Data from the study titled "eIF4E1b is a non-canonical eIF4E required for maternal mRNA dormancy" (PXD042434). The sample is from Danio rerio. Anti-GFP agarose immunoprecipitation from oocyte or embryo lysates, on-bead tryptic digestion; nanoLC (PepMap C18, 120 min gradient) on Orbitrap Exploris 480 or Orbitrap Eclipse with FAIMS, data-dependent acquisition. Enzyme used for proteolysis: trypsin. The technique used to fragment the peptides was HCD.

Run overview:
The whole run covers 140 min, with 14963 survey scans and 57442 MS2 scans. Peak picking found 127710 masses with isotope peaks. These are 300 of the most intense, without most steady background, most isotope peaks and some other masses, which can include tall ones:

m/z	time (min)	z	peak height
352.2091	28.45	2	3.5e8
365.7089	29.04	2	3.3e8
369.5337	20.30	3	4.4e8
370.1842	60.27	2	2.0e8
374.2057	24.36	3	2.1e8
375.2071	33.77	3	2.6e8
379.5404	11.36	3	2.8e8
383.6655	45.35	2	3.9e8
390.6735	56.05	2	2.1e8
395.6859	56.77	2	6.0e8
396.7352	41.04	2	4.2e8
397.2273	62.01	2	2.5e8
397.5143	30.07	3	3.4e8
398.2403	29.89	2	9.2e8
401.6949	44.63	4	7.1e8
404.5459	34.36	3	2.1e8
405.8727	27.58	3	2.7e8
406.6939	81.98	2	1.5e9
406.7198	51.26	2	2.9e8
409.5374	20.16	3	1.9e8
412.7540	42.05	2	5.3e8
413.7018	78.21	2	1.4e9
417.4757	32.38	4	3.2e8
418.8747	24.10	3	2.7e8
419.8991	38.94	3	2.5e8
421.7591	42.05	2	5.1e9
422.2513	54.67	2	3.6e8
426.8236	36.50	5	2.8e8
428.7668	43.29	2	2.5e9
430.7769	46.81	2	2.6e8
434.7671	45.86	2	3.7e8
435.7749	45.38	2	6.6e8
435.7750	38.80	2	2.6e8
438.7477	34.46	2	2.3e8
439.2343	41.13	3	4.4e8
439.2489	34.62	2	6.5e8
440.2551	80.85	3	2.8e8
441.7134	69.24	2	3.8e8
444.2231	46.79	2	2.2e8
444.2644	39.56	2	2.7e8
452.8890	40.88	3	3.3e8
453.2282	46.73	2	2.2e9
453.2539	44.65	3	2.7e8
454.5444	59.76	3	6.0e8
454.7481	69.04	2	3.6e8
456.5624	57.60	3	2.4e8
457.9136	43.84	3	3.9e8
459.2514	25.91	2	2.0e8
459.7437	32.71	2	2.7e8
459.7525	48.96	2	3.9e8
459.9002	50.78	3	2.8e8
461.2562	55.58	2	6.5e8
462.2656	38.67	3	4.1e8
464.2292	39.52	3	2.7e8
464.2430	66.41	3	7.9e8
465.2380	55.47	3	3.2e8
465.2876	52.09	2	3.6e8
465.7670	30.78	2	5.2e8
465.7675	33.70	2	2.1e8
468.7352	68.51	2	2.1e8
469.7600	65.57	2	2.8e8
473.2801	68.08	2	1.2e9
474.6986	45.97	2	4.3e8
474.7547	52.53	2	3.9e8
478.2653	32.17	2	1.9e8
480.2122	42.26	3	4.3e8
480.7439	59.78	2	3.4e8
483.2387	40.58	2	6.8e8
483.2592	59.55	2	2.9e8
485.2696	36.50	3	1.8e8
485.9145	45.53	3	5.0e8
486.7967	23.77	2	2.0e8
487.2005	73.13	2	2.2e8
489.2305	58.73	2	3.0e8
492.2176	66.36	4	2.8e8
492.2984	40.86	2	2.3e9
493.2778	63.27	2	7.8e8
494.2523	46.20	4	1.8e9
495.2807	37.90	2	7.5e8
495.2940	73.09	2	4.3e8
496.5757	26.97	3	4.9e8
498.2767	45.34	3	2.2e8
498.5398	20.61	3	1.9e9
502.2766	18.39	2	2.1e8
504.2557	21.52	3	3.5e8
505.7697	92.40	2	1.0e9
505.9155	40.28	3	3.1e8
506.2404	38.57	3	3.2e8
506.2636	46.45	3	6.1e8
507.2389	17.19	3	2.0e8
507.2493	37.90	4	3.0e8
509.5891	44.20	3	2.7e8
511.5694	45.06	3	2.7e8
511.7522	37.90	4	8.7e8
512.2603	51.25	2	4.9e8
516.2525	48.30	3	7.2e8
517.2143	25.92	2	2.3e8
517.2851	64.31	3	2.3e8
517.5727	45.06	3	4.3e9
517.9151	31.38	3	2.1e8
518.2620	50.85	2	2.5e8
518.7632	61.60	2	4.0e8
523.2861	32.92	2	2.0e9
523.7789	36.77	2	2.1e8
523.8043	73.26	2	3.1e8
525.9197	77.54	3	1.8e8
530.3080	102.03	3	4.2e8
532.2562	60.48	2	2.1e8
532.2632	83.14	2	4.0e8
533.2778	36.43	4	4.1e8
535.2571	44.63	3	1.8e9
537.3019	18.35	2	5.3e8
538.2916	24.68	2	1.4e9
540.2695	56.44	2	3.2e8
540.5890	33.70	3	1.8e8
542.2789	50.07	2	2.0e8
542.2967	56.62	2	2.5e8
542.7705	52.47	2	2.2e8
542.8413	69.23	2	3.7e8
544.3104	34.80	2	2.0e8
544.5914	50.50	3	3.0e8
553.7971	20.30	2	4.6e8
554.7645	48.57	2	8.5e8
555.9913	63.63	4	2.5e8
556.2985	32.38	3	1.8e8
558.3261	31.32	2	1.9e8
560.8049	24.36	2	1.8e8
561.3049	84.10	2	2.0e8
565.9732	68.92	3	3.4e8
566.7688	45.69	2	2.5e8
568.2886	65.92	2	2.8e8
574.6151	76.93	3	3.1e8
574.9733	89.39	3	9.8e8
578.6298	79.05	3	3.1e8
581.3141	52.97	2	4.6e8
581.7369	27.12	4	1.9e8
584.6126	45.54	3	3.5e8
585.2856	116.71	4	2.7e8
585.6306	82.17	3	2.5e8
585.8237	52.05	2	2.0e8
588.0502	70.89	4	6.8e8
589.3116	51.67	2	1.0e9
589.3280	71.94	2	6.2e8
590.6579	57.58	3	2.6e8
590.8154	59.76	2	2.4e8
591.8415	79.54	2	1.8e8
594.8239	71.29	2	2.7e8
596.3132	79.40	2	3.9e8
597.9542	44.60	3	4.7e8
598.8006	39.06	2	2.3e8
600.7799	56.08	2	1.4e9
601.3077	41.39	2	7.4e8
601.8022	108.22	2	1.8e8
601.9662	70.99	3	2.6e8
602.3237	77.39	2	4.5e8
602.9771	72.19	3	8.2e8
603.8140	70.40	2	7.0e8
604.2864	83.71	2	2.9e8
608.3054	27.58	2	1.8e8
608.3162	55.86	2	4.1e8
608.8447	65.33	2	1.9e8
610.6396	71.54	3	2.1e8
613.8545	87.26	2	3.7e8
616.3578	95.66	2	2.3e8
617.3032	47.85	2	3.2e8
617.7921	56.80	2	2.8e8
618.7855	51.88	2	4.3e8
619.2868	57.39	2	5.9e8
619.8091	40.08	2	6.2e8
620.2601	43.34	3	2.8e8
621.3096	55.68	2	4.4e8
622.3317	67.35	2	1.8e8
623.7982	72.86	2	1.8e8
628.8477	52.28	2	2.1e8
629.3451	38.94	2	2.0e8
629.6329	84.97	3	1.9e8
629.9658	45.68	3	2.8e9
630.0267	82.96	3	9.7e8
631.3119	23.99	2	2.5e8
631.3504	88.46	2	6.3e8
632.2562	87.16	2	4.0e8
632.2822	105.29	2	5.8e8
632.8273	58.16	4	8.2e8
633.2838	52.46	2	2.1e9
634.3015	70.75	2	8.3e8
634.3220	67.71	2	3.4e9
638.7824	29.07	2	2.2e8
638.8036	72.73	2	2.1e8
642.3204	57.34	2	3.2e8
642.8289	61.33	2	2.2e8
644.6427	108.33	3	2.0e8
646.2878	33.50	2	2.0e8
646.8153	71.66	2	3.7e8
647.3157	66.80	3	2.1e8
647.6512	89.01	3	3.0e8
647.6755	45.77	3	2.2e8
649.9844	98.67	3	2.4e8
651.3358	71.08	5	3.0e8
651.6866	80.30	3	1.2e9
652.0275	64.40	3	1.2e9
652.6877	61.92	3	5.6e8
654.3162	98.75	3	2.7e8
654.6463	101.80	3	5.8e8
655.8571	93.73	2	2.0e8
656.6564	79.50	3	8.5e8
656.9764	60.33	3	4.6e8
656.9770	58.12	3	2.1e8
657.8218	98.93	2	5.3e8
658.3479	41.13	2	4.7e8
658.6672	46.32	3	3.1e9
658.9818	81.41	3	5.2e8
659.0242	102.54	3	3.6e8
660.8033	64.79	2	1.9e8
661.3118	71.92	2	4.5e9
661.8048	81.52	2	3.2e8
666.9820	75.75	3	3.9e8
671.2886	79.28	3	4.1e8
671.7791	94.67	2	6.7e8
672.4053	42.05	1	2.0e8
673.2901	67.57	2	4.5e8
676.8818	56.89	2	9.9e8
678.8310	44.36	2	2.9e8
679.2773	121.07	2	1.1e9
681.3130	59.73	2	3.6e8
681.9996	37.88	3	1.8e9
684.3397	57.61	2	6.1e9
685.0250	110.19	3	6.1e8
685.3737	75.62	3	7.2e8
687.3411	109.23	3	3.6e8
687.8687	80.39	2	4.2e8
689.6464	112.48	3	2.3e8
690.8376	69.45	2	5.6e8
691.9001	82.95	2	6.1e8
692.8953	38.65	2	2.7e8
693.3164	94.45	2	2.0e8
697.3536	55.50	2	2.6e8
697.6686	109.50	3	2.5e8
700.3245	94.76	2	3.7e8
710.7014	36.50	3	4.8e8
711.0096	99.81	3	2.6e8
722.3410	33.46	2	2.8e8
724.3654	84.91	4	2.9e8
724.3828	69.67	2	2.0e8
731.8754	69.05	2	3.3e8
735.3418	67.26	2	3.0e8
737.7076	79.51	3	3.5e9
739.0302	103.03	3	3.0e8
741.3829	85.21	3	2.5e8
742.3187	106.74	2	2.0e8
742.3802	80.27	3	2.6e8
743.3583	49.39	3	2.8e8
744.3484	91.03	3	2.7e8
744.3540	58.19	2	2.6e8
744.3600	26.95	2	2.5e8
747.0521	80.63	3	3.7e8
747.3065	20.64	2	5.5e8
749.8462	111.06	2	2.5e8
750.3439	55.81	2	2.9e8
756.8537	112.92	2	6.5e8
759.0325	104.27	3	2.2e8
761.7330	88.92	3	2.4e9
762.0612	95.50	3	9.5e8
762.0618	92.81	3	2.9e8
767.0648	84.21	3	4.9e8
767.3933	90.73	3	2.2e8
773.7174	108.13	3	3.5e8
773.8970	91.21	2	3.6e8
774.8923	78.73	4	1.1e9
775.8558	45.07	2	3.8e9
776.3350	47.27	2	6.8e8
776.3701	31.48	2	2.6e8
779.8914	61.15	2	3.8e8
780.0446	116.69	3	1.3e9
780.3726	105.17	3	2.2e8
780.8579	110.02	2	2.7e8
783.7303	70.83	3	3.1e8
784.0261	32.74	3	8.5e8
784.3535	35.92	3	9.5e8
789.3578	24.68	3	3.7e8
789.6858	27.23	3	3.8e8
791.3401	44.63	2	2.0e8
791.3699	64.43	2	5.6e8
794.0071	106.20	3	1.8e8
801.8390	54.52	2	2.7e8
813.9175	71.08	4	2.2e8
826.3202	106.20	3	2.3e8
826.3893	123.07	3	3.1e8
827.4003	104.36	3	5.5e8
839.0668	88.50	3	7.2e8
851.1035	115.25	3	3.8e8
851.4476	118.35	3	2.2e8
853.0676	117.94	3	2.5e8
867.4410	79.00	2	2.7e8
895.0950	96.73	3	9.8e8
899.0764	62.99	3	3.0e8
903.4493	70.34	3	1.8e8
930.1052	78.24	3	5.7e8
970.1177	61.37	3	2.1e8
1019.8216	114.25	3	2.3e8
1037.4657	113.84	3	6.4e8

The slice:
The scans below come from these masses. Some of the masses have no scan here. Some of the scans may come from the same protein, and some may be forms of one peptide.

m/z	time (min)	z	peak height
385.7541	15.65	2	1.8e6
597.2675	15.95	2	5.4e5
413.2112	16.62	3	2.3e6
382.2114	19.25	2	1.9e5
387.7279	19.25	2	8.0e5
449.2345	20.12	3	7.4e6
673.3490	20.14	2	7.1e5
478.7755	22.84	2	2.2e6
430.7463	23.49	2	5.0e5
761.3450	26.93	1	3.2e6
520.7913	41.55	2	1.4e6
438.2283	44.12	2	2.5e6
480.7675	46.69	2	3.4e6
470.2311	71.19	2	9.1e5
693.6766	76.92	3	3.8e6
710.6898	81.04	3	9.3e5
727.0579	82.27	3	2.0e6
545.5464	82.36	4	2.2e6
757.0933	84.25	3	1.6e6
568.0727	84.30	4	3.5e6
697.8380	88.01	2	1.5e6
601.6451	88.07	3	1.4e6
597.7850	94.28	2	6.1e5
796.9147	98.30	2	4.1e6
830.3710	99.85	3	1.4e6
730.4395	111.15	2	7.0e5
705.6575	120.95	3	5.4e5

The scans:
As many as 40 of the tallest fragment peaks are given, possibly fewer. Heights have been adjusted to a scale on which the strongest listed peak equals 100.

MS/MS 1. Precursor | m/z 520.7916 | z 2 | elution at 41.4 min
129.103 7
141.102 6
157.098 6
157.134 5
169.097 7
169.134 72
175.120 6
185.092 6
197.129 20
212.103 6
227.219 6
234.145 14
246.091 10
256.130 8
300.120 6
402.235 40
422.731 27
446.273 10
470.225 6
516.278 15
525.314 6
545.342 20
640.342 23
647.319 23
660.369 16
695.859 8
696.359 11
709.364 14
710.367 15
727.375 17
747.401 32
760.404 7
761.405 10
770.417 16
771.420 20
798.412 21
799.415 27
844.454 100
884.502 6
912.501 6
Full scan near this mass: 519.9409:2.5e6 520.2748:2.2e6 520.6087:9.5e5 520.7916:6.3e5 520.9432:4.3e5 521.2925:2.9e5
Likeliest peptide: PVPSDVAISR
Confidence: almost certain, 99%
Could also be: -
From: C-1-tetrahydrofolate synthase, cytoplasmic (mthfd1b, Q7ZVV5)
Fragment annotation: 175.120: y1, 446.273: y4, 545.342: y5, 660.369: y6, 747.401: y7, 844.454: y8, 422.731: y8 2+, 197.129: b2, 169.134: a2, 157.098: PS-CO internal, 185.092: PS internal, 300.120: PSD internal, 470.225: PSDVA internal

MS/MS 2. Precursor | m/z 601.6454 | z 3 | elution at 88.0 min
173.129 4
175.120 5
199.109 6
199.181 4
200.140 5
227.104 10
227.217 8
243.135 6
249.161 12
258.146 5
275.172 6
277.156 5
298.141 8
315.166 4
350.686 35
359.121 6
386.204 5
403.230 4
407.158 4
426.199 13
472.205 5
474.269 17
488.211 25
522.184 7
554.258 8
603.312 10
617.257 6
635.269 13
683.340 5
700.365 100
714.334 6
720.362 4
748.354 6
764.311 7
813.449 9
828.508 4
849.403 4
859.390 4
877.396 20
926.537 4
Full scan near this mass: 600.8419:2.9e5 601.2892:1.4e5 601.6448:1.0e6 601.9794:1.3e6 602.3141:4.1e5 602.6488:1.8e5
Likeliest peptide: IYGADDIELLPEAQQK
Confidence: almost certain, 99%
Could also be: -
From: C-1-tetrahydrofolate synthase, cytoplasmic (mthfd1b, Q7ZVV5)
Fragment annotation: 275.172: y2, 403.230: y3, 474.269: y4, 603.312: y5, 700.365: y6, 350.686: y6 2+, 813.449: y7, 926.537: y8, 277.156: b2, 635.269: b6, 748.354: b7, 877.396: b8, 258.146: y2-NH3, 386.204: y3-NH3, 683.340: y6-NH3, 617.257: b6-H2O, 859.390: b8-H2O, 249.161: a2, 720.362: a7, 849.403: a8, 199.109: PE-CO internal, 227.104: PE internal, 243.135: IE internal, 298.141: PEA internal, 359.121: GADD internal, 407.158: YGAD internal, 426.199: PEAQ internal, 554.258: PEAQQ internal

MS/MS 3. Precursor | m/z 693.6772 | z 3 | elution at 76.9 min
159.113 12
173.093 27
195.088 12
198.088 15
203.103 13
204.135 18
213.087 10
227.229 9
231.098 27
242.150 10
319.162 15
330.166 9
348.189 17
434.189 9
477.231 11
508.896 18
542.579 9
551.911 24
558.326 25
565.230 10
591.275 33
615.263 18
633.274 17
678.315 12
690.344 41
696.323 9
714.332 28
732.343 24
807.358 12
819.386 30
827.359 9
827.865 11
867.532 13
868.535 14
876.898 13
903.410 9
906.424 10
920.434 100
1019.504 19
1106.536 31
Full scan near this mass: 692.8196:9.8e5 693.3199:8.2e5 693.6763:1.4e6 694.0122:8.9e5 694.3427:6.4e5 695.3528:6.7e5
Likeliest peptide: TATETEVLQSVTEVNENSK
Confidence: almost certain, 99%
Could also be: -
From: C-1-tetrahydrofolate synthase, cytoplasmic (mthfd1b, Q7ZVV5)
Fragment annotation: 348.189: y3, 477.231: y4, 591.275: y5, 690.344: y6, 819.386: y7, 920.434: y8, 1019.504: y9, 1106.536: y10, 173.093: b2, 633.274: b6, 732.343: b7, 903.410: y8-NH3, 615.263: b6-H2O, 714.332: b7-H2O, 203.103: TE-CO internal, 213.087: TE-H2O internal, 231.098: TE internal, 242.150: LQ internal, 330.166: TEV internal

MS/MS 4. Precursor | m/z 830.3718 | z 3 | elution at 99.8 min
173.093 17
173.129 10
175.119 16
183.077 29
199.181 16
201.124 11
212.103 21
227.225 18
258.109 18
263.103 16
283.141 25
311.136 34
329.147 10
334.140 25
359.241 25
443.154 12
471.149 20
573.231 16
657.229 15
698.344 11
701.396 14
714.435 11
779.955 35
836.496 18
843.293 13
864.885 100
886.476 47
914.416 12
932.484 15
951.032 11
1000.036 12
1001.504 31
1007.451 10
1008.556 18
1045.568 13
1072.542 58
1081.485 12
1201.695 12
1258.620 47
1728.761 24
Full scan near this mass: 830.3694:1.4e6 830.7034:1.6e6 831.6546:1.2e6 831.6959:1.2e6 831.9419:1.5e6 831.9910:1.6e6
Likeliest peptide: EAGAFDAVPC[+45.9877]SHWADGGAGAVDLAR
Confidence: highly likely, 90%
Could also be: -
From: C-1-tetrahydrofolate synthase, cytoplasmic (mthfd1b, Q7ZVV5)
Fragment annotation: 175.119: y1, 359.241: y3, 701.396: y7, 886.476: y10, 1001.504: y11, 1072.542: y12, 1258.620: y13, 698.344: y14 2+, 1728.761: y17, 864.885: y17 2+, 914.416: y18 2+, 1007.451: y20 2+, 258.109: b3, 329.147: b4, 183.077: b2-H2O, 311.136: b4-H2O, 573.231: b6-H2O, 173.093: a2, 263.103: FD internal, 334.140: AFD internal, 471.149: PC[+45.9877]SH internal, 657.229: PC[+45.9877]SHW internal

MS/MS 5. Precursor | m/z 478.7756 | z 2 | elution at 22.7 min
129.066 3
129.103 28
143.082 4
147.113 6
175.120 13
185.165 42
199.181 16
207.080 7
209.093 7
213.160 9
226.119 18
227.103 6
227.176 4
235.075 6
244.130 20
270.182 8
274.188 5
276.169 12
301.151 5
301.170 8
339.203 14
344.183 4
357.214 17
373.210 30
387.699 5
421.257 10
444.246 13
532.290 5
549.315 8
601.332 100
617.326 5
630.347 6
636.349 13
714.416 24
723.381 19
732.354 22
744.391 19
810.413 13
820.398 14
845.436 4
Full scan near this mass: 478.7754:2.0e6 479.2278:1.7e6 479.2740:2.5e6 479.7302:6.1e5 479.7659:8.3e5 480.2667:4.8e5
Likeliest peptide: VINSVAPEK
Confidence: almost certain, 99%
Could also be: -
From: C-1-tetrahydrofolate synthase, cytoplasmic (mthfd1b, Q7ZVV5)
Fragment annotation: 147.113: y1, 373.210: y3, 444.246: y4, 630.347: y6, 744.391: y7, 213.160: b2, 129.103: y1-H2O, 185.165: a2, 301.151: NSV internal
Likely co-fragmented peptide: M(+15.99)SSSQFVR (2+, m/z 479.23): 175.120: y1, 235.075: b2, 274.188: y2, 421.257: y3, 549.315: y4, 636.349: y5, 723.381: y6, 810.413: y7

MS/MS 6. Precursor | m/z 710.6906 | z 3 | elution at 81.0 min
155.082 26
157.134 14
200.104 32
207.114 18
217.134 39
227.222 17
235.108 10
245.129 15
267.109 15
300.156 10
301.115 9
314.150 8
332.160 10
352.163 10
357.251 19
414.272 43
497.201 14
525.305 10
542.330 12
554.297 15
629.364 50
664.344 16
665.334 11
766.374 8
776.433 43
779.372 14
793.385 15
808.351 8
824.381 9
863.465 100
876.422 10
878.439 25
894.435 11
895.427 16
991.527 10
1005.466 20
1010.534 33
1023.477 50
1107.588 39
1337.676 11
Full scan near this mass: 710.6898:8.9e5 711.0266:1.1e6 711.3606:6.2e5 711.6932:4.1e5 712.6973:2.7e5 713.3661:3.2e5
Likeliest peptide: GAALDVHETEPFSFSQGPLK
Confidence: almost certain, 99%
Could also be: -
From: C-terminal-binding protein 1 isoform X1 (ctbp1l, A0A8M2BKF1)
Fragment annotation: 357.251: y3, 414.272: y4, 542.330: y5, 629.364: y6, 776.433: y7, 863.465: y8, 1010.534: y9, 1107.588: y10, 554.297: y10 2+, 1337.676: y12, 200.104: b3, 664.344: b7, 793.385: b8, 894.435: b9, 1023.477: b10, 525.305: y5-NH3, 876.422: b9-H2O, 1005.466: b10-H2O, 155.082: GP internal, 207.114: FS-CO internal, 217.134: PF-CO internal, 235.108: FS internal, 245.129: PF internal, 267.109: HE internal, 300.156: ALD internal, 314.150: PFS-H2O internal, 332.160: PFS internal, 352.163: DVH internal, 497.201: HETE internal

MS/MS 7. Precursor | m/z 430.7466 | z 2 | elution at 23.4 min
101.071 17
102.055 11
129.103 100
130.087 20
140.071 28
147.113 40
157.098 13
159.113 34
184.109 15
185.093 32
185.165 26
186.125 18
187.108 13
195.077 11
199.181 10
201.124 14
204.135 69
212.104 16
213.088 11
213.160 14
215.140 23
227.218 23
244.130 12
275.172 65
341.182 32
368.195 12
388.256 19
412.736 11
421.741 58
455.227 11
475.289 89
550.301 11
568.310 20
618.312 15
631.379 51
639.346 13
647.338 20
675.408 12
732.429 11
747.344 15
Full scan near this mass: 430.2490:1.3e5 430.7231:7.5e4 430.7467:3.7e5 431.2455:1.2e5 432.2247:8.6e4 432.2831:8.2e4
Likeliest peptide: QTGVSLAGK
Confidence: almost certain, 99%
Could also be: -
From: C-1-tetrahydrofolate synthase, cytoplasmic (mthfd1b, Q7ZVV5)
Fragment annotation: 147.113: y1, 204.135: y2, 275.172: y3, 388.256: y4, 475.289: y5, 631.379: y7, 732.429: y8, 129.103: y1-H2O, 130.087: y1-NH3, 186.125: y2-H2O, 187.108: y2-NH3, 212.104: b2-H2O, 213.088: b2-NH3, 368.195: b4-H2O, 455.227: b5-H2O, 568.310: b6-H2O, 639.346: b7-H2O, 101.071: a1, 421.741: prec-H2O 2+, 157.098: GV internal, 201.124: SL internal, 244.130: GVS internal

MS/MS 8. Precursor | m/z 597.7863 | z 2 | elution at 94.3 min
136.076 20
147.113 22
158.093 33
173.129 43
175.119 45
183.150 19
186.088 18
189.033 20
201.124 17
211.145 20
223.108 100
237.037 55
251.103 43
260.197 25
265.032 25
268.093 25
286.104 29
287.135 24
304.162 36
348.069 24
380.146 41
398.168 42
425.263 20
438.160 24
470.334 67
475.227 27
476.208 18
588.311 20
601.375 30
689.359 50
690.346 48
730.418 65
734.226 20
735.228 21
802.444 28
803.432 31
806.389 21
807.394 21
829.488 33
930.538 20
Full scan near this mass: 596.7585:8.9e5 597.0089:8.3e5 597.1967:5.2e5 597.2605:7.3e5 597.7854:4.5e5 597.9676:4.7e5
Likeliest peptide: DC[+45.9877]TVEMPILK
Confidence: highly likely, 90%
Could also be: -
From: C-terminal-binding protein 1 isoform X1 (ctbp1l, A0A8M2BKF1)
Fragment annotation: 147.113: y1, 260.197: y2, 470.334: y4, 601.375: y5, 730.418: y6, 829.488: y7, 930.538: y8, 265.032: b2, 348.069: b3-H2O, 237.037: a2

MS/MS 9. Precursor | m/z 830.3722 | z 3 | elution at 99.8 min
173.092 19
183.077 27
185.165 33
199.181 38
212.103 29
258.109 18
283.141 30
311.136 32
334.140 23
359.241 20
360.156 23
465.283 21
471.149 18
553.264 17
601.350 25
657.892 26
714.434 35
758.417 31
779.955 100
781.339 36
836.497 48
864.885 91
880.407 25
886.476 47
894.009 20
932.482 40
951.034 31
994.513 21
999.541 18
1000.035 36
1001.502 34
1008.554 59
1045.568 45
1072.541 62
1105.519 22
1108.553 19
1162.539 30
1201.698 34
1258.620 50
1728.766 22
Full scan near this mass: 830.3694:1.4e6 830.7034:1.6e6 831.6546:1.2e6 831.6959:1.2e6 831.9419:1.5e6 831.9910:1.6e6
The same precursor as scan 4 and at about the same time. Recurring here: that scan's b3, y3, y10, y11, y12, y13, y17 and y17 2+.
Likeliest peptide: EAGAFDAVPC[+45.9877]SHWADGGAGAVDLAR
Confidence: highly likely, 90%
Could also be: -
From: C-1-tetrahydrofolate synthase, cytoplasmic (mthfd1b, Q7ZVV5)
Fragment annotation: 359.241: y3, 886.476: y10, 1001.502: y11, 1072.541: y12, 1258.620: y13, 1728.766: y17, 864.885: y17 2+, 258.109: b3, 183.077: b2-H2O, 311.136: b4-H2O, 173.092: a2, 334.140: AFD internal, 471.149: PC[+45.9877]SH internal

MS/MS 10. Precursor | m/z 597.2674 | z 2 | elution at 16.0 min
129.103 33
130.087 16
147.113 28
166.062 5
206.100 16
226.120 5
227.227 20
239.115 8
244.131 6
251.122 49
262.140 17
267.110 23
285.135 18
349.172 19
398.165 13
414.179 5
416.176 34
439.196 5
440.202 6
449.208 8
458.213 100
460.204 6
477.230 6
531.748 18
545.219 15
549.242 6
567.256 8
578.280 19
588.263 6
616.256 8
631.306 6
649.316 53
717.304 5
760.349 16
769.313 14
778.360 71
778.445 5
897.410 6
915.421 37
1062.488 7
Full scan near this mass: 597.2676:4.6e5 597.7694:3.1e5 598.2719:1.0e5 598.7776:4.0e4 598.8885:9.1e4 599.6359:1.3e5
Likeliest peptide: MFHEATQSDK
Confidence: almost certain, 99%
Could also be: -
From: C-1-tetrahydrofolate synthase, cytoplasmic (mthfd1b, Q7ZVV5)
Fragment annotation: 147.113: y1, 262.140: y2, 349.172: y3, 477.230: y4, 578.280: y5, 649.316: y6, 778.360: y7, 915.421: y8, 458.213: y8 2+, 1062.488: y9, 531.748: y9 2+, 416.176: b3, 545.219: b4, 616.256: b5, 717.304: b6, 129.103: y1-H2O, 130.087: y1-NH3, 244.131: y2-H2O, 460.204: y4-NH3, 631.306: y6-H2O, 760.349: y7-H2O, 897.410: y8-H2O, 449.208: y8-H2O 2+, 398.165: b3-H2O, 414.179: b7-H2O 2+, 251.122: a2, 588.263: prec-H2O 2+, 239.115: HE-CO internal, 267.110: HE internal, 285.135: FH internal, 439.196: HEAT internal

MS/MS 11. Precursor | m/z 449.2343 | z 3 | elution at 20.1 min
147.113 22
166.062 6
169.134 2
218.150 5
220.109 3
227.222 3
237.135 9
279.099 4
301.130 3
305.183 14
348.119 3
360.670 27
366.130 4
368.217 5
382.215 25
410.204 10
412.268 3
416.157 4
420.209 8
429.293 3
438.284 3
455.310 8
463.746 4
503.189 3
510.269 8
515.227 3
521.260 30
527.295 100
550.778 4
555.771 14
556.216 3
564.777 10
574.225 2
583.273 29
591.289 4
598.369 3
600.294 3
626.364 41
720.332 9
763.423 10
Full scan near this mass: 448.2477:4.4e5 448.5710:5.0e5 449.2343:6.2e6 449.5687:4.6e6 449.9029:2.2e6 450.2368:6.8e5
Likeliest peptide: RVVGDVHYDSAK
Confidence: almost certain, 99%
Could also be: -
From: C-1-tetrahydrofolate synthase, cytoplasmic (mthfd1b, Q7ZVV5)
Fragment annotation: 147.113: y1, 218.150: y2, 305.183: y3, 420.209: y4, 583.273: y5, 720.332: y6, 360.670: y6 2+, 410.204: y7 2+, 412.268: b4, 527.295: b5, 626.364: b6, 763.423: b7, 382.215: b7 2+, 463.746: b8 2+, 521.260: b9 2+, 564.777: b10 2+, 600.294: b11 2+, 510.269: b5-NH3, 555.771: b10-H2O 2+, 591.289: b11-H2O 2+, 598.369: a6, 237.135: VH internal, 279.099: YD internal, 301.130: HY internal, 348.119: YDS-H2O internal, 366.130: YDS internal, 416.157: HYD internal, 503.189: HYDS internal, 515.227: DVHY internal

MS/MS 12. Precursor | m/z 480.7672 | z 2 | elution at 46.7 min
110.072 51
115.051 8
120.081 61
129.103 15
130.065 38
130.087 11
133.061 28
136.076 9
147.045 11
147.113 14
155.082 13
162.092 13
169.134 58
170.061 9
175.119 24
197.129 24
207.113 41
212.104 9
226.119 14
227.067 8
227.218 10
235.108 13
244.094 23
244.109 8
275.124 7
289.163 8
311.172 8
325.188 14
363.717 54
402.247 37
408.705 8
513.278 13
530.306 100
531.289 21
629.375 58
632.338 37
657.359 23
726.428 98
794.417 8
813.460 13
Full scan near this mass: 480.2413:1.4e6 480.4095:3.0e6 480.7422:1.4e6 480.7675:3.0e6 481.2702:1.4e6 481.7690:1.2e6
Likeliest peptide: FSPVQINR
Confidence: almost certain, 99%
Could also be: -
From: C-1-tetrahydrofolate synthase, cytoplasmic (mthfd1b, Q7ZVV5)
Fragment annotation: 175.119: y1, 289.163: y2, 402.247: y3, 530.306: y4, 629.375: y5, 726.428: y6, 363.717: y6 2+, 813.460: y7, 235.108: b2, 513.278: y4-NH3, 207.113: a2, 169.134: PV-CO internal, 197.129: PV internal, 325.188: PVQ internal, 120.081: Imm-F

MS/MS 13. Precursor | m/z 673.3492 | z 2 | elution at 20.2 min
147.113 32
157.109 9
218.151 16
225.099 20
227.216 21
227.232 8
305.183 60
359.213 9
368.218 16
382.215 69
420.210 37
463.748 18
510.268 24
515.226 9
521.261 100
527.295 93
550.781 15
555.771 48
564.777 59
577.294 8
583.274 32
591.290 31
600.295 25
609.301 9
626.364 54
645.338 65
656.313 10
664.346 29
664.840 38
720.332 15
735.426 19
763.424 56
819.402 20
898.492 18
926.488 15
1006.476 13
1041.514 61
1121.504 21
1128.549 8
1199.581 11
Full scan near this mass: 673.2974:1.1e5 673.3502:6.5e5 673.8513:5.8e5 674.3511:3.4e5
The same neutral mass as scan 11, in a different charge state and at about the same time. The peaks in common include scan 11's b10 2+, b11 2+, y1, y2, y3, y4, y5 and y6.
Likeliest peptide: RVVGDVHYDSAK
Confidence: almost certain, 99%
Could also be: -
From: C-1-tetrahydrofolate synthase, cytoplasmic (mthfd1b, Q7ZVV5)
Fragment annotation: 147.113: y1, 218.151: y2, 305.183: y3, 420.210: y4, 583.274: y5, 720.332: y6, 819.402: y7, 527.295: b5, 626.364: b6, 763.424: b7, 382.215: b7 2+, 926.488: b8, 463.748: b8 2+, 1041.514: b9, 521.261: b9 2+, 1128.549: b10, 564.777: b10 2+, 1199.581: b11, 600.295: b11 2+, 510.268: b5-NH3, 555.771: b10-H2O 2+, 591.290: b11-H2O 2+, 735.426: a7, 898.492: a8, 664.346: prec-H2O 2+, 664.840: prec-NH3 2+, 515.226: DVHY internal

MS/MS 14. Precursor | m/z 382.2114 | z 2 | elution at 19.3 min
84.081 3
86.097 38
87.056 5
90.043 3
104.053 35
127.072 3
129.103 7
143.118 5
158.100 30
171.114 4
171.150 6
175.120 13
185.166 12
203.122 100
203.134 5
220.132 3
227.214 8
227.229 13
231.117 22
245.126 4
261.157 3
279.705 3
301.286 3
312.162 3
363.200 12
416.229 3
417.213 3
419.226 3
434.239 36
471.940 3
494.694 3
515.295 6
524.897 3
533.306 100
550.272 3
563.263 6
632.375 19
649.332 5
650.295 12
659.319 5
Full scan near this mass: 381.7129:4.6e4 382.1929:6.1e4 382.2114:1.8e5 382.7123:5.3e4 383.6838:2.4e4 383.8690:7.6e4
Likeliest peptide: MVVATSR
Confidence: almost certain, 98%
Could also be: -
From: C-1-tetrahydrofolate synthase, cytoplasmic (mthfd1b, Q7ZVV5)
Fragment annotation: 175.120: y1, 363.200: y3, 434.239: y4, 533.306: y5, 632.375: y6, 231.117: b2, 245.126: y2-NH3, 416.229: y4-H2O, 417.213: y4-NH3, 515.295: y5-H2O, 203.122: a2, 143.118: VA-CO internal, 171.114: VA internal, 104.053: Imm-M

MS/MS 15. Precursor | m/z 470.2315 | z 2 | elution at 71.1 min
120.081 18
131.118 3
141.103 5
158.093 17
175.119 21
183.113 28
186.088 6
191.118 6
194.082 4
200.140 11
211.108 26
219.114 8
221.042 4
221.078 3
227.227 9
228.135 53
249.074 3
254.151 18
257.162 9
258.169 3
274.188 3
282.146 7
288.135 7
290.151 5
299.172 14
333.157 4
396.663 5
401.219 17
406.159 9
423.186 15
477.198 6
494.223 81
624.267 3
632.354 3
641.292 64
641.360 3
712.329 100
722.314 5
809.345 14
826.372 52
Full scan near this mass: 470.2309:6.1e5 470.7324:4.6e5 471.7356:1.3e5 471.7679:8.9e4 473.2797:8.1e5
Likeliest peptide: LNAFAC[+45.9877]VR
Confidence: highly likely, 90%
Could also be: -
From: C-1-tetrahydrofolate synthase, cytoplasmic (mthfd1b, Q7ZVV5)
Fragment annotation: 175.119: y1, 274.188: y2, 423.186: y3, 494.223: y4, 641.292: y5, 712.329: y6, 826.372: y7, 228.135: b2, 299.172: b3, 158.093: y1-NH3, 257.162: y2-NH3, 406.159: y3-NH3, 477.198: y4-NH3, 624.267: y5-NH3, 809.345: y7-NH3, 211.108: b2-NH3, 282.146: b3-NH3, 200.140: a2, 186.088: NA internal, 191.118: AF-CO internal, 219.114: AF internal, 221.042: AC[+45.9877] internal, 221.078: C[+45.9877]V-CO internal, 249.074: C[+45.9877]V internal, 290.151: AFA internal, 333.157: NAF internal, 120.081: Imm-F

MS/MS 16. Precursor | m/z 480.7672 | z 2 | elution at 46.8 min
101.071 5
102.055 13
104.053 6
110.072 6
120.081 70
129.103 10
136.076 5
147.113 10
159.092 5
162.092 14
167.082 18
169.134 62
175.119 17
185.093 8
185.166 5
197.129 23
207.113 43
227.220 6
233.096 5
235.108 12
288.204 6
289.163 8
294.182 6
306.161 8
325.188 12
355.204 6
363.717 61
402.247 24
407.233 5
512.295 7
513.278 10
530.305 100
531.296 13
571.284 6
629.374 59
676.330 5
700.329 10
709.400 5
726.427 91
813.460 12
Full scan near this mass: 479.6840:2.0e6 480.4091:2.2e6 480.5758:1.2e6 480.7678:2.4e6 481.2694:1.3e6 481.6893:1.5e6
The same precursor as scan 12 and at about the same time. Shared peaks include scan 12's y1, y2, y3, y4, y5, y6, y6 2+ and y7.
Likeliest peptide: FSPVQINR
Confidence: almost certain, 99%
Could also be: -
From: C-1-tetrahydrofolate synthase, cytoplasmic (mthfd1b, Q7ZVV5)
Fragment annotation: 175.119: y1, 289.163: y2, 402.247: y3, 530.305: y4, 629.374: y5, 726.427: y6, 363.717: y6 2+, 813.460: y7, 407.233: y7 2+, 235.108: b2, 512.295: y4-H2O, 513.278: y4-NH3, 709.400: y6-NH3, 355.204: y6-NH3 2+, 207.113: a2, 167.082: SP-H2O internal, 169.134: PV-CO internal, 185.093: SP internal, 197.129: PV internal, 325.188: PVQ internal, 101.071: Imm-Q, 120.081: Imm-F

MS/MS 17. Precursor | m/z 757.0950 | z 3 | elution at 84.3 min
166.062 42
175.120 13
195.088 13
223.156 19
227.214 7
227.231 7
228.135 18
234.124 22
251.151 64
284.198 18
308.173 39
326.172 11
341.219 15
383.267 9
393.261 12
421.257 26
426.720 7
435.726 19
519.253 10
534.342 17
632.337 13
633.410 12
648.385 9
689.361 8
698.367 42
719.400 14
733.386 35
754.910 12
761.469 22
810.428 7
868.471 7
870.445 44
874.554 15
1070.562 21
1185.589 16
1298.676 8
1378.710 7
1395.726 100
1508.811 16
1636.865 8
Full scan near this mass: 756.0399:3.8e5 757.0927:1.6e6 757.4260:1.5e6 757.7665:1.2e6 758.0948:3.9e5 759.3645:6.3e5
Likeliest peptide: IHGLIVQLPLDSIHTINTER
Confidence: almost certain, 99%
Could also be: -
From: C-1-tetrahydrofolate synthase, cytoplasmic (mthfd1b, Q7ZVV5)
Fragment annotation: 175.120: y1, 519.253: y4, 632.337: y5, 733.386: y6, 870.445: y7, 435.726: y7 2+, 1070.562: y9, 1185.589: y10, 1298.676: y11, 1395.726: y12, 698.367: y12 2+, 1508.811: y13, 754.910: y13 2+, 1636.865: y14, 868.471: y15 2+, 719.400: y19 3+, 251.151: b2, 308.173: b3, 421.257: b4, 534.342: b5, 633.410: b6, 761.469: b7, 874.554: b8, 426.720: y7-H2O 2+, 1378.710: y12-NH3, 689.361: y12-H2O 2+, 810.428: y14-NH3 2+, 223.156: a2, 393.261: a4, 195.088: HG internal, 228.135: VQ internal, 284.198: GLI internal, 326.172: PLD internal, 341.219: IVQ internal, 383.267: GLIV internal

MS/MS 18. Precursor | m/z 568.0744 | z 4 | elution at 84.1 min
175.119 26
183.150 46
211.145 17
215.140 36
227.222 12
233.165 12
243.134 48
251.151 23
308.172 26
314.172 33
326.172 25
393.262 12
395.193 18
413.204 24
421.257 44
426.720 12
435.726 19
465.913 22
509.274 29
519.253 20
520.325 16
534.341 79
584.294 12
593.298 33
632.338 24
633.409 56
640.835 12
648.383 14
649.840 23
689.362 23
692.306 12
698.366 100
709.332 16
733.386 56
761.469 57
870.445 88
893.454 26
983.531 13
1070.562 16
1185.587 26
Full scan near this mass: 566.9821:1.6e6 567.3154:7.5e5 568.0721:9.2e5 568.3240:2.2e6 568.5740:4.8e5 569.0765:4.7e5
Same neutral mass as scan 17, in a different charge state and at about the same time. Shared peaks include that scan's y4, y5, y6, y7, y7 2+, y9, y10 and y12 2+.
Likeliest peptide: IHGLIVQLPLDSIHTINTER
Confidence: almost certain, 99%
Could also be: -
From: C-1-tetrahydrofolate synthase, cytoplasmic (mthfd1b, Q7ZVV5)
Fragment annotation: 175.119: y1, 519.253: y4, 632.338: y5, 733.386: y6, 870.445: y7, 435.726: y7 2+, 983.531: y8, 1070.562: y9, 1185.587: y10, 593.298: y10 2+, 649.840: y11 2+, 698.366: y12 2+, 465.913: y12 3+, 251.151: b2, 308.172: b3, 421.257: b4, 534.341: b5, 633.409: b6, 761.469: b7, 426.720: y7-H2O 2+, 584.294: y10-H2O 2+, 640.835: y11-H2O 2+, 689.362: y12-H2O 2+, 393.262: a4, 183.150: LP-CO internal, 211.145: LP internal, 215.140: TI internal, 326.172: PLD internal, 413.204: PLDS internal

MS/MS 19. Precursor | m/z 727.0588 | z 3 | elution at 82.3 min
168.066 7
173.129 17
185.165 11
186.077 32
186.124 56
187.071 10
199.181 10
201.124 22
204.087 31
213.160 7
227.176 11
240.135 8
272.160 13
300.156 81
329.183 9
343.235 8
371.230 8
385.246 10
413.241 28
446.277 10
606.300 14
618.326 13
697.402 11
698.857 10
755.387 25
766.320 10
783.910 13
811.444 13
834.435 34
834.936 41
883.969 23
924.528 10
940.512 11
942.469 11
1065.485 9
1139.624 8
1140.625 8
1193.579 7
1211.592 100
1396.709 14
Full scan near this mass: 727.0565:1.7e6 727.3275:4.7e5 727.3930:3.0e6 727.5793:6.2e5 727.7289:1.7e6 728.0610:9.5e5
Likeliest peptide: ADILVTGIGKPEMVHGDWLK
Confidence: almost certain, 99%
Could also be: -
From: C-1-tetrahydrofolate synthase, cytoplasmic (mthfd1b, Q7ZVV5)
Fragment annotation: 446.277: y3, 618.326: y5, 755.387: y6, 1211.592: y10, 606.300: y10 2+, 1396.709: y12, 698.857: y12 2+, 783.910: y14 2+, 834.435: y15 2+, 883.969: y16 2+, 940.512: y17 2+, 187.071: b2, 300.156: b3, 413.241: b4, 1193.579: y10-H2O, 272.160: a3, 385.246: a4, 185.165: LV-CO internal, 186.124: GK internal, 199.181: IL-CO internal, 213.160: LV internal, 227.176: IL internal, 329.183: TGIG internal, 371.230: LVTG internal, 834.936: y15 2+ isotope
Likely co-fragmented peptide: SILSQINPNLTPR (2+, m/z 726.91): 201.124: b2, 697.402: y6, 811.444: y7, 924.528: y8, 1139.624: y10

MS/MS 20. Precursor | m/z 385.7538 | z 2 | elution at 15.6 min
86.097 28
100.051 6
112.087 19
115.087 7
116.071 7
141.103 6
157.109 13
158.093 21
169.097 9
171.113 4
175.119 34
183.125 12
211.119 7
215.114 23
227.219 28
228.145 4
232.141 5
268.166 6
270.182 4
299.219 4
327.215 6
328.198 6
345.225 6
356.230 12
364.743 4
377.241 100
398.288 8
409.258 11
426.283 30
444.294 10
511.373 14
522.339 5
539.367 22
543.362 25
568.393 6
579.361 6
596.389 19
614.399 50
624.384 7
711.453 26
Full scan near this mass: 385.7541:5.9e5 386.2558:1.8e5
Likeliest peptide: RAVVIGR
Confidence: almost certain, 99%
Could also be: -
From: C-1-tetrahydrofolate synthase, cytoplasmic (mthfd1b, Q7ZVV5)
Fragment annotation: 175.119: y1, 232.141: y2, 345.225: y3, 444.294: y4, 543.362: y5, 614.399: y6, 228.145: b2, 327.215: b3, 426.283: b4, 539.367: b5, 596.389: b6, 157.109: y1-H2O, 158.093: y1-NH3, 215.114: y2-NH3, 328.198: y3-NH3, 211.119: b2-NH3, 409.258: b4-NH3, 522.339: b5-NH3, 579.361: b6-NH3, 299.219: a3, 398.288: a4, 511.373: a5, 568.393: a6, 377.241: prec-NH3 2+, 171.113: AV internal, 270.182: AVV internal, 86.097: Imm-L/I, 112.087: Imm-R-NH3

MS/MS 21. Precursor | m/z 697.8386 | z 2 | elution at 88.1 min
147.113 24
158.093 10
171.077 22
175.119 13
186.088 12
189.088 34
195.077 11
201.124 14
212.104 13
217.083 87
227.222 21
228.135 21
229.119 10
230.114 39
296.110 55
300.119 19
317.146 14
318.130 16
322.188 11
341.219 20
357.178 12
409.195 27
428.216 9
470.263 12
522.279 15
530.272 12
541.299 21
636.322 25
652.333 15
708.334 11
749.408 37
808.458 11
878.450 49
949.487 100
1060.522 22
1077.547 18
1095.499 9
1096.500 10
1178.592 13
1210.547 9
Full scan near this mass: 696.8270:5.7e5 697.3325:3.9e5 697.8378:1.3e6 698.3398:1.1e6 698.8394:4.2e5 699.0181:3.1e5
Likeliest peptide: TDTQAELNLIC[+45.9877]K
Confidence: highly likely, 90%
Could also be: -
From: C-1-tetrahydrofolate synthase, cytoplasmic (mthfd1b, Q7ZVV5)
Fragment annotation: 147.113: y1, 296.110: y2, 409.195: y3, 522.279: y4, 636.322: y5, 749.408: y6, 878.450: y7, 949.487: y8, 1077.547: y9, 1178.592: y10, 217.083: b2, 318.130: b3, 1060.522: y9-NH3, 530.272: y9-H2O 2+, 300.119: b3-H2O, 189.088: a2, 212.104: TQ-H2O internal, 228.135: LN internal, 230.114: TQ internal, 341.219: LNL internal, 357.178: ELN internal, 428.216: AELN internal, 470.263: ELNL internal

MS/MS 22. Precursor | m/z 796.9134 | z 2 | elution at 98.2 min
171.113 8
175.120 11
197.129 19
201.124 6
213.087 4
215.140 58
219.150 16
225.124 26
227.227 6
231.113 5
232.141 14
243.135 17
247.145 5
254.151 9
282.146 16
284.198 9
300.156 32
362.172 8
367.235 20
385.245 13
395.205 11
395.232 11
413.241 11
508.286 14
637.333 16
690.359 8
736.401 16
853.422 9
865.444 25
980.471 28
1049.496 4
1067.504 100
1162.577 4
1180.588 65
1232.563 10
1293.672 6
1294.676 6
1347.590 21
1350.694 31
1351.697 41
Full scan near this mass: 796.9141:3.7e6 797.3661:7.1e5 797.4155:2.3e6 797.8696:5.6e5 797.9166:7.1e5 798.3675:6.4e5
Likeliest peptide: EIGLLSDEVELYGR
Confidence: almost certain, 99%
Could also be: -
From: C-1-tetrahydrofolate synthase, cytoplasmic (mthfd1b, Q7ZVV5)
Fragment annotation: 175.120: y1, 232.141: y2, 395.205: y3, 508.286: y4, 637.333: y5, 736.401: y6, 865.444: y7, 980.471: y8, 1067.504: y9, 1180.588: y10, 1293.672: y11, 1350.694: y12, 243.135: b2, 300.156: b3, 413.241: b4, 1049.496: y9-H2O, 1162.577: y10-H2O, 225.124: b2-H2O, 282.146: b3-H2O, 395.232: b4-H2O, 215.140: a2, 385.245: a4, 171.113: IG internal, 201.124: LS internal, 284.198: IGL internal, 1294.676: y11 isotope, 1351.697: y12 isotope
Likely co-fragmented peptide: VFDYSEYWEVTR (2+, m/z 797.36): 247.145: b2, 362.172: b3, 690.359: y5, 853.422: y6, 1232.563: y9, 1347.590: y10

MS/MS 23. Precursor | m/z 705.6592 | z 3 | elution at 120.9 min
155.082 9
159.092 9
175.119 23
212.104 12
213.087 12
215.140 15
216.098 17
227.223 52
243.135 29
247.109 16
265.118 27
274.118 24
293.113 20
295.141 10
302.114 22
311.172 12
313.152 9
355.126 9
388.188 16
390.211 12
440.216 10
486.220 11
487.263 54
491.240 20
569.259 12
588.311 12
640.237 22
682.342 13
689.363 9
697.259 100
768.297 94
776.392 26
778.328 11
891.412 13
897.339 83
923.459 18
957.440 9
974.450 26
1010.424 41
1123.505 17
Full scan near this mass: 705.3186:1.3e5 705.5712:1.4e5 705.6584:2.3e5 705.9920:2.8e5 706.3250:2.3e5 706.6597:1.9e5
Likeliest peptide: EYIEENLTLLEAGC[+45.9877]ANMR
Confidence: highly likely, 90%
Could also be: -
From: C-1-tetrahydrofolate synthase, cytoplasmic (mthfd1b, Q7ZVV5)
Fragment annotation: 175.119: y1, 491.240: y4, 640.237: y5, 697.259: y6, 768.297: y7, 897.339: y8, 1010.424: y9, 1123.505: y10, 293.113: b2, 778.328: b6, 891.412: b7, 388.188: b3-H2O, 974.450: b8-H2O, 265.118: a2, 215.140: LT internal, 243.135: IE internal, 486.220: IEEN internal

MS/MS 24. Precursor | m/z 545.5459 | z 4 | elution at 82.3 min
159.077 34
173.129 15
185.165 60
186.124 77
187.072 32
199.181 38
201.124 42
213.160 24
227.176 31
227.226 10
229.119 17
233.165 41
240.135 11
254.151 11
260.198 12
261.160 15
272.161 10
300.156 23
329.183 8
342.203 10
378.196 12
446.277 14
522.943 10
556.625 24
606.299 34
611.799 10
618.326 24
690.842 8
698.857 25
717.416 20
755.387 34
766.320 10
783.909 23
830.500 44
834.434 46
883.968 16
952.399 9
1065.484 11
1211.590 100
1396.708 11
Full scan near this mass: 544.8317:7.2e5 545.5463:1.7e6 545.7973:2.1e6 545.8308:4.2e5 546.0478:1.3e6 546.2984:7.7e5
The same neutral mass as scan 19, in a different charge state and at about the same time. Shared peaks include that scan's y6, y10, y10 2+, y12, y12 2+, y14 2+, y15 2+ and y16 2+.
Likeliest peptide: ADILVTGIGKPEMVHGDWLK
Confidence: almost certain, 99%
Could also be: -
From: C-1-tetrahydrofolate synthase, cytoplasmic (mthfd1b, Q7ZVV5)
Fragment annotation: 260.198: y2, 446.277: y3, 618.326: y5, 755.387: y6, 378.196: y6 2+, 1211.590: y10, 606.299: y10 2+, 1396.708: y12, 698.857: y12 2+, 783.909: y14 2+, 522.943: y14 3+, 834.434: y15 2+, 556.625: y15 3+, 883.968: y16 2+, 187.072: b2, 300.156: b3, 159.077: a2, 272.161: a3, 173.129: VT-CO internal, 185.165: LV-CO internal, 186.124: GK internal, 199.181: IL-CO internal, 201.124: VT internal, 213.160: LV internal, 227.176: IL internal, 229.119: DI internal, 329.183: TGIG internal, 342.203: DIL internal

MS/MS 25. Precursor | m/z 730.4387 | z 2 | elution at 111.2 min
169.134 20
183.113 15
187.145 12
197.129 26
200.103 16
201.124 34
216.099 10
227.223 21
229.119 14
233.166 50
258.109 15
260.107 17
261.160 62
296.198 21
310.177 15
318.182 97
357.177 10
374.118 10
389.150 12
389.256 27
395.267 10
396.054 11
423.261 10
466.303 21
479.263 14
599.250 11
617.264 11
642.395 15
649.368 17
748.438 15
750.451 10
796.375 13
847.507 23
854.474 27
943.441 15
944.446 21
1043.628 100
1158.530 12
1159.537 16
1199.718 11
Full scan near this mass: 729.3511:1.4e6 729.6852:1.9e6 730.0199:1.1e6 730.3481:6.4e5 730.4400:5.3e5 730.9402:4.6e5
Likeliest peptide: LFGVPVVVAVNAFK
Confidence: almost certain, 99%
Could also be: -
From: C-1-tetrahydrofolate synthase, cytoplasmic (mthfd1b, Q7ZVV5)
Fragment annotation: 479.263: y4, 649.368: y6, 748.438: y7, 847.507: y8, 1043.628: y10, 1199.718: y12, 261.160: b2, 318.182: b3, 233.166: a2, 169.134: VP-CO internal, 197.129: VP internal, 296.198: VPV internal, 395.267: VPVV internal, 466.303: PVVVA internal
Likely co-fragmented peptide: EVMQEVAQLSQFDEELYK (3+, m/z 729.35): 229.119: b2, 310.177: y2, 423.261: y3, 617.264: b5, 796.375: y6, 943.441: y7, 1158.530: y9

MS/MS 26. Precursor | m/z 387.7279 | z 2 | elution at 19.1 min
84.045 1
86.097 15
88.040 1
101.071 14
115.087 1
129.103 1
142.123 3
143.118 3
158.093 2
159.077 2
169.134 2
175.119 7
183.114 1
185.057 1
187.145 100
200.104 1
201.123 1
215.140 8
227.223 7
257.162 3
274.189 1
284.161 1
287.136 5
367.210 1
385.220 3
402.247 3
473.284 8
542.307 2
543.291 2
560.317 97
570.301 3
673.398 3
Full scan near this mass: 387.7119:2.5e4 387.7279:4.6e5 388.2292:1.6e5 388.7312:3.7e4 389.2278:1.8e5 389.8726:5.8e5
Likeliest peptide: TISAQVR
Confidence: almost certain, 98%
Could also be: -
From: C-1-tetrahydrofolate synthase, cytoplasmic (mthfd1b, Q7ZVV5)
Fragment annotation: 175.119: y1, 274.189: y2, 402.247: y3, 473.284: y4, 560.317: y5, 673.398: y6, 215.140: b2, 158.093: y1-NH3, 257.162: y2-NH3, 385.220: y3-NH3, 542.307: y5-H2O, 543.291: y5-NH3, 284.161: b3-H2O, 187.145: a2, 159.077: SA internal, 183.114: IS-H2O internal, 200.104: AQ internal, 201.123: IS internal, 287.136: SAQ internal, 84.045: Imm-Q-NH3, 86.097: Imm-L/I, 101.071: Imm-Q

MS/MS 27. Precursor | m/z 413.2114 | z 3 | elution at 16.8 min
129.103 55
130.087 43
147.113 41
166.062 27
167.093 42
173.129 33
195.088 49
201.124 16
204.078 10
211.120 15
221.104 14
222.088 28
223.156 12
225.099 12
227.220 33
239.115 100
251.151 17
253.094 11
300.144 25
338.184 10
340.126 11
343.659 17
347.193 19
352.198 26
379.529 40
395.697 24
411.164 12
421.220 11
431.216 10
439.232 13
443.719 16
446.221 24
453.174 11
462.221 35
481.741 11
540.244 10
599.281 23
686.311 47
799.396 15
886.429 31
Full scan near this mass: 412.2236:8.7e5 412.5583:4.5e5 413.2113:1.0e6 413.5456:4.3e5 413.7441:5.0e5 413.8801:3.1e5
Likeliest peptide: THLSLSHDAEK
Confidence: almost certain, 99%
Could also be: -
From: C-1-tetrahydrofolate synthase, cytoplasmic (mthfd1b, Q7ZVV5)
Fragment annotation: 147.113: y1, 347.193: y3, 462.221: y4, 599.281: y5, 300.144: y5 2+, 686.311: y6, 343.659: y6 2+, 799.396: y7, 886.429: y8, 443.719: y8 2+, 379.529: y10 3+, 239.115: b2, 352.198: b3, 439.232: b4, 446.221: b8 2+, 481.741: b9 2+, 129.103: y1-H2O, 130.087: y1-NH3, 221.104: b2-H2O, 421.220: b4-H2O, 211.120: a2, 173.129: LS-CO internal, 201.124: LS internal, 223.156: HL-CO internal, 225.099: SH internal, 251.151: HL internal, 253.094: HD internal, 338.184: HLS internal, 340.126: SHD internal, 411.164: SHDA internal, 453.174: HDAE internal

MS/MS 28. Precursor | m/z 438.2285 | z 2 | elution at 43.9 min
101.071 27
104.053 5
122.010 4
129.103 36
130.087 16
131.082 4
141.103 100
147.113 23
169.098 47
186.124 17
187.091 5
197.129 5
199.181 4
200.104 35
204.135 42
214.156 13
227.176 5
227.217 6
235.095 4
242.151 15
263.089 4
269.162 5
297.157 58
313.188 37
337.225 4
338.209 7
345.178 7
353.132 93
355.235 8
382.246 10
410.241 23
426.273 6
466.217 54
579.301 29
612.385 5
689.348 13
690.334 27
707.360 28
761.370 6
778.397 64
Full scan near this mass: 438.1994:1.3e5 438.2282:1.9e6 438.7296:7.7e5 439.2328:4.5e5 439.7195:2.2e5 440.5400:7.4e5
Likeliest peptide: PAQIIC[+45.9877]GK
Confidence: highly likely, 90%
Could also be: -
From: C-1-tetrahydrofolate synthase, cytoplasmic (mthfd1b, Q7ZVV5)
Fragment annotation: 147.113: y1, 204.135: y2, 353.132: y3, 466.217: y4, 579.301: y5, 707.360: y6, 778.397: y7, 169.098: b2, 297.157: b3, 410.241: b4, 129.103: y1-H2O, 130.087: y1-NH3, 186.124: y2-H2O, 690.334: y6-NH3, 761.370: y7-NH3, 141.103: a2, 269.162: a3, 382.246: a4, 199.181: II-CO internal, 200.104: AQ internal, 214.156: QI-CO internal, 227.176: II internal, 235.095: IC[+45.9877]-CO internal, 242.151: QI internal, 263.089: IC[+45.9877] internal, 313.188: AQI internal, 355.235: QII internal, 426.273: AQII internal, 101.071: Imm-Q

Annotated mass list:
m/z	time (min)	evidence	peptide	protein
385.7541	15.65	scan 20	RAVVIGR	mthfd1b
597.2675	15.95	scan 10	MFHEATQSDK	mthfd1b
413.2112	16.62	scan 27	THLSLSHDAEK	mthfd1b
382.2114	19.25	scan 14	MVVATSR	mthfd1b
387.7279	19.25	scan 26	TISAQVR	mthfd1b
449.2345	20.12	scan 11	RVVGDVHYDSAK	mthfd1b
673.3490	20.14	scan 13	RVVGDVHYDSAK	mthfd1b
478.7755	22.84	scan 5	VINSVAPEK	mthfd1b
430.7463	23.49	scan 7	QTGVSLAGK	mthfd1b
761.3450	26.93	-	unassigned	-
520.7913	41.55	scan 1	PVPSDVAISR	mthfd1b
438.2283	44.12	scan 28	PAQIIC[+45.9877]GK	mthfd1b
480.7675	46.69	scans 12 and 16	FSPVQINR	mthfd1b
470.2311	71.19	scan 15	LNAFAC[+45.9877]VR	mthfd1b
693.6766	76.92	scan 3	TATETEVLQSVTEVNENSK	mthfd1b
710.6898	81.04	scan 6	GAALDVHETEPFSFSQGPLK	ctbp1l
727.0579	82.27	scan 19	ADILVTGIGKPEMVHGDWLK	mthfd1b
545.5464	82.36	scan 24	ADILVTGIGKPEMVHGDWLK	mthfd1b
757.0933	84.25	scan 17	IHGLIVQLPLDSIHTINTER	mthfd1b
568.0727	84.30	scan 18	IHGLIVQLPLDSIHTINTER	mthfd1b
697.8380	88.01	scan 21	TDTQAELNLIC[+45.9877]K	mthfd1b
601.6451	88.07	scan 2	IYGADDIELLPEAQQK	mthfd1b
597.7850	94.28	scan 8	DC[+45.9877]TVEMPILK	ctbp1l
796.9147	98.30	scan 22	EIGLLSDEVELYGR	mthfd1b
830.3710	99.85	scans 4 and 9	EAGAFDAVPC[+45.9877]SHWADGGAGAVDLAR	mthfd1b
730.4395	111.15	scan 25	LFGVPVVVAVNAFK	mthfd1b
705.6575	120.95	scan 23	EYIEENLTLLEAGC[+45.9877]ANMR	mthfd1b

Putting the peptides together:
- Scans 1, 2, 3, 4, 5, 7, 9, 10, 11, 12, 13, 14, 15, 16, 17, 18, 19, 20, 21, 22, 23, 24, 25, 26, 27 and 28: 21 peptides of C-1-tetrahydrofolate synthase, cytoplasmic (mthfd1b, Q7ZVV5). These scans cover residues 2-16, 74-121, 157-172, 208-227, 250-261, 314-323, 336-349, 402-409, 463-472, 488-495, 588-594, 721-738, 746-771, 775-799, 832-847 and 866-876 of its 934 residues.
- Scans 6 and 8: 2 peptides of C-terminal-binding protein 1 isoform X1 (ctbp1l, A0A8M2BKF1). These scans cover residues 92-101 and 341-360 of its 498 residues.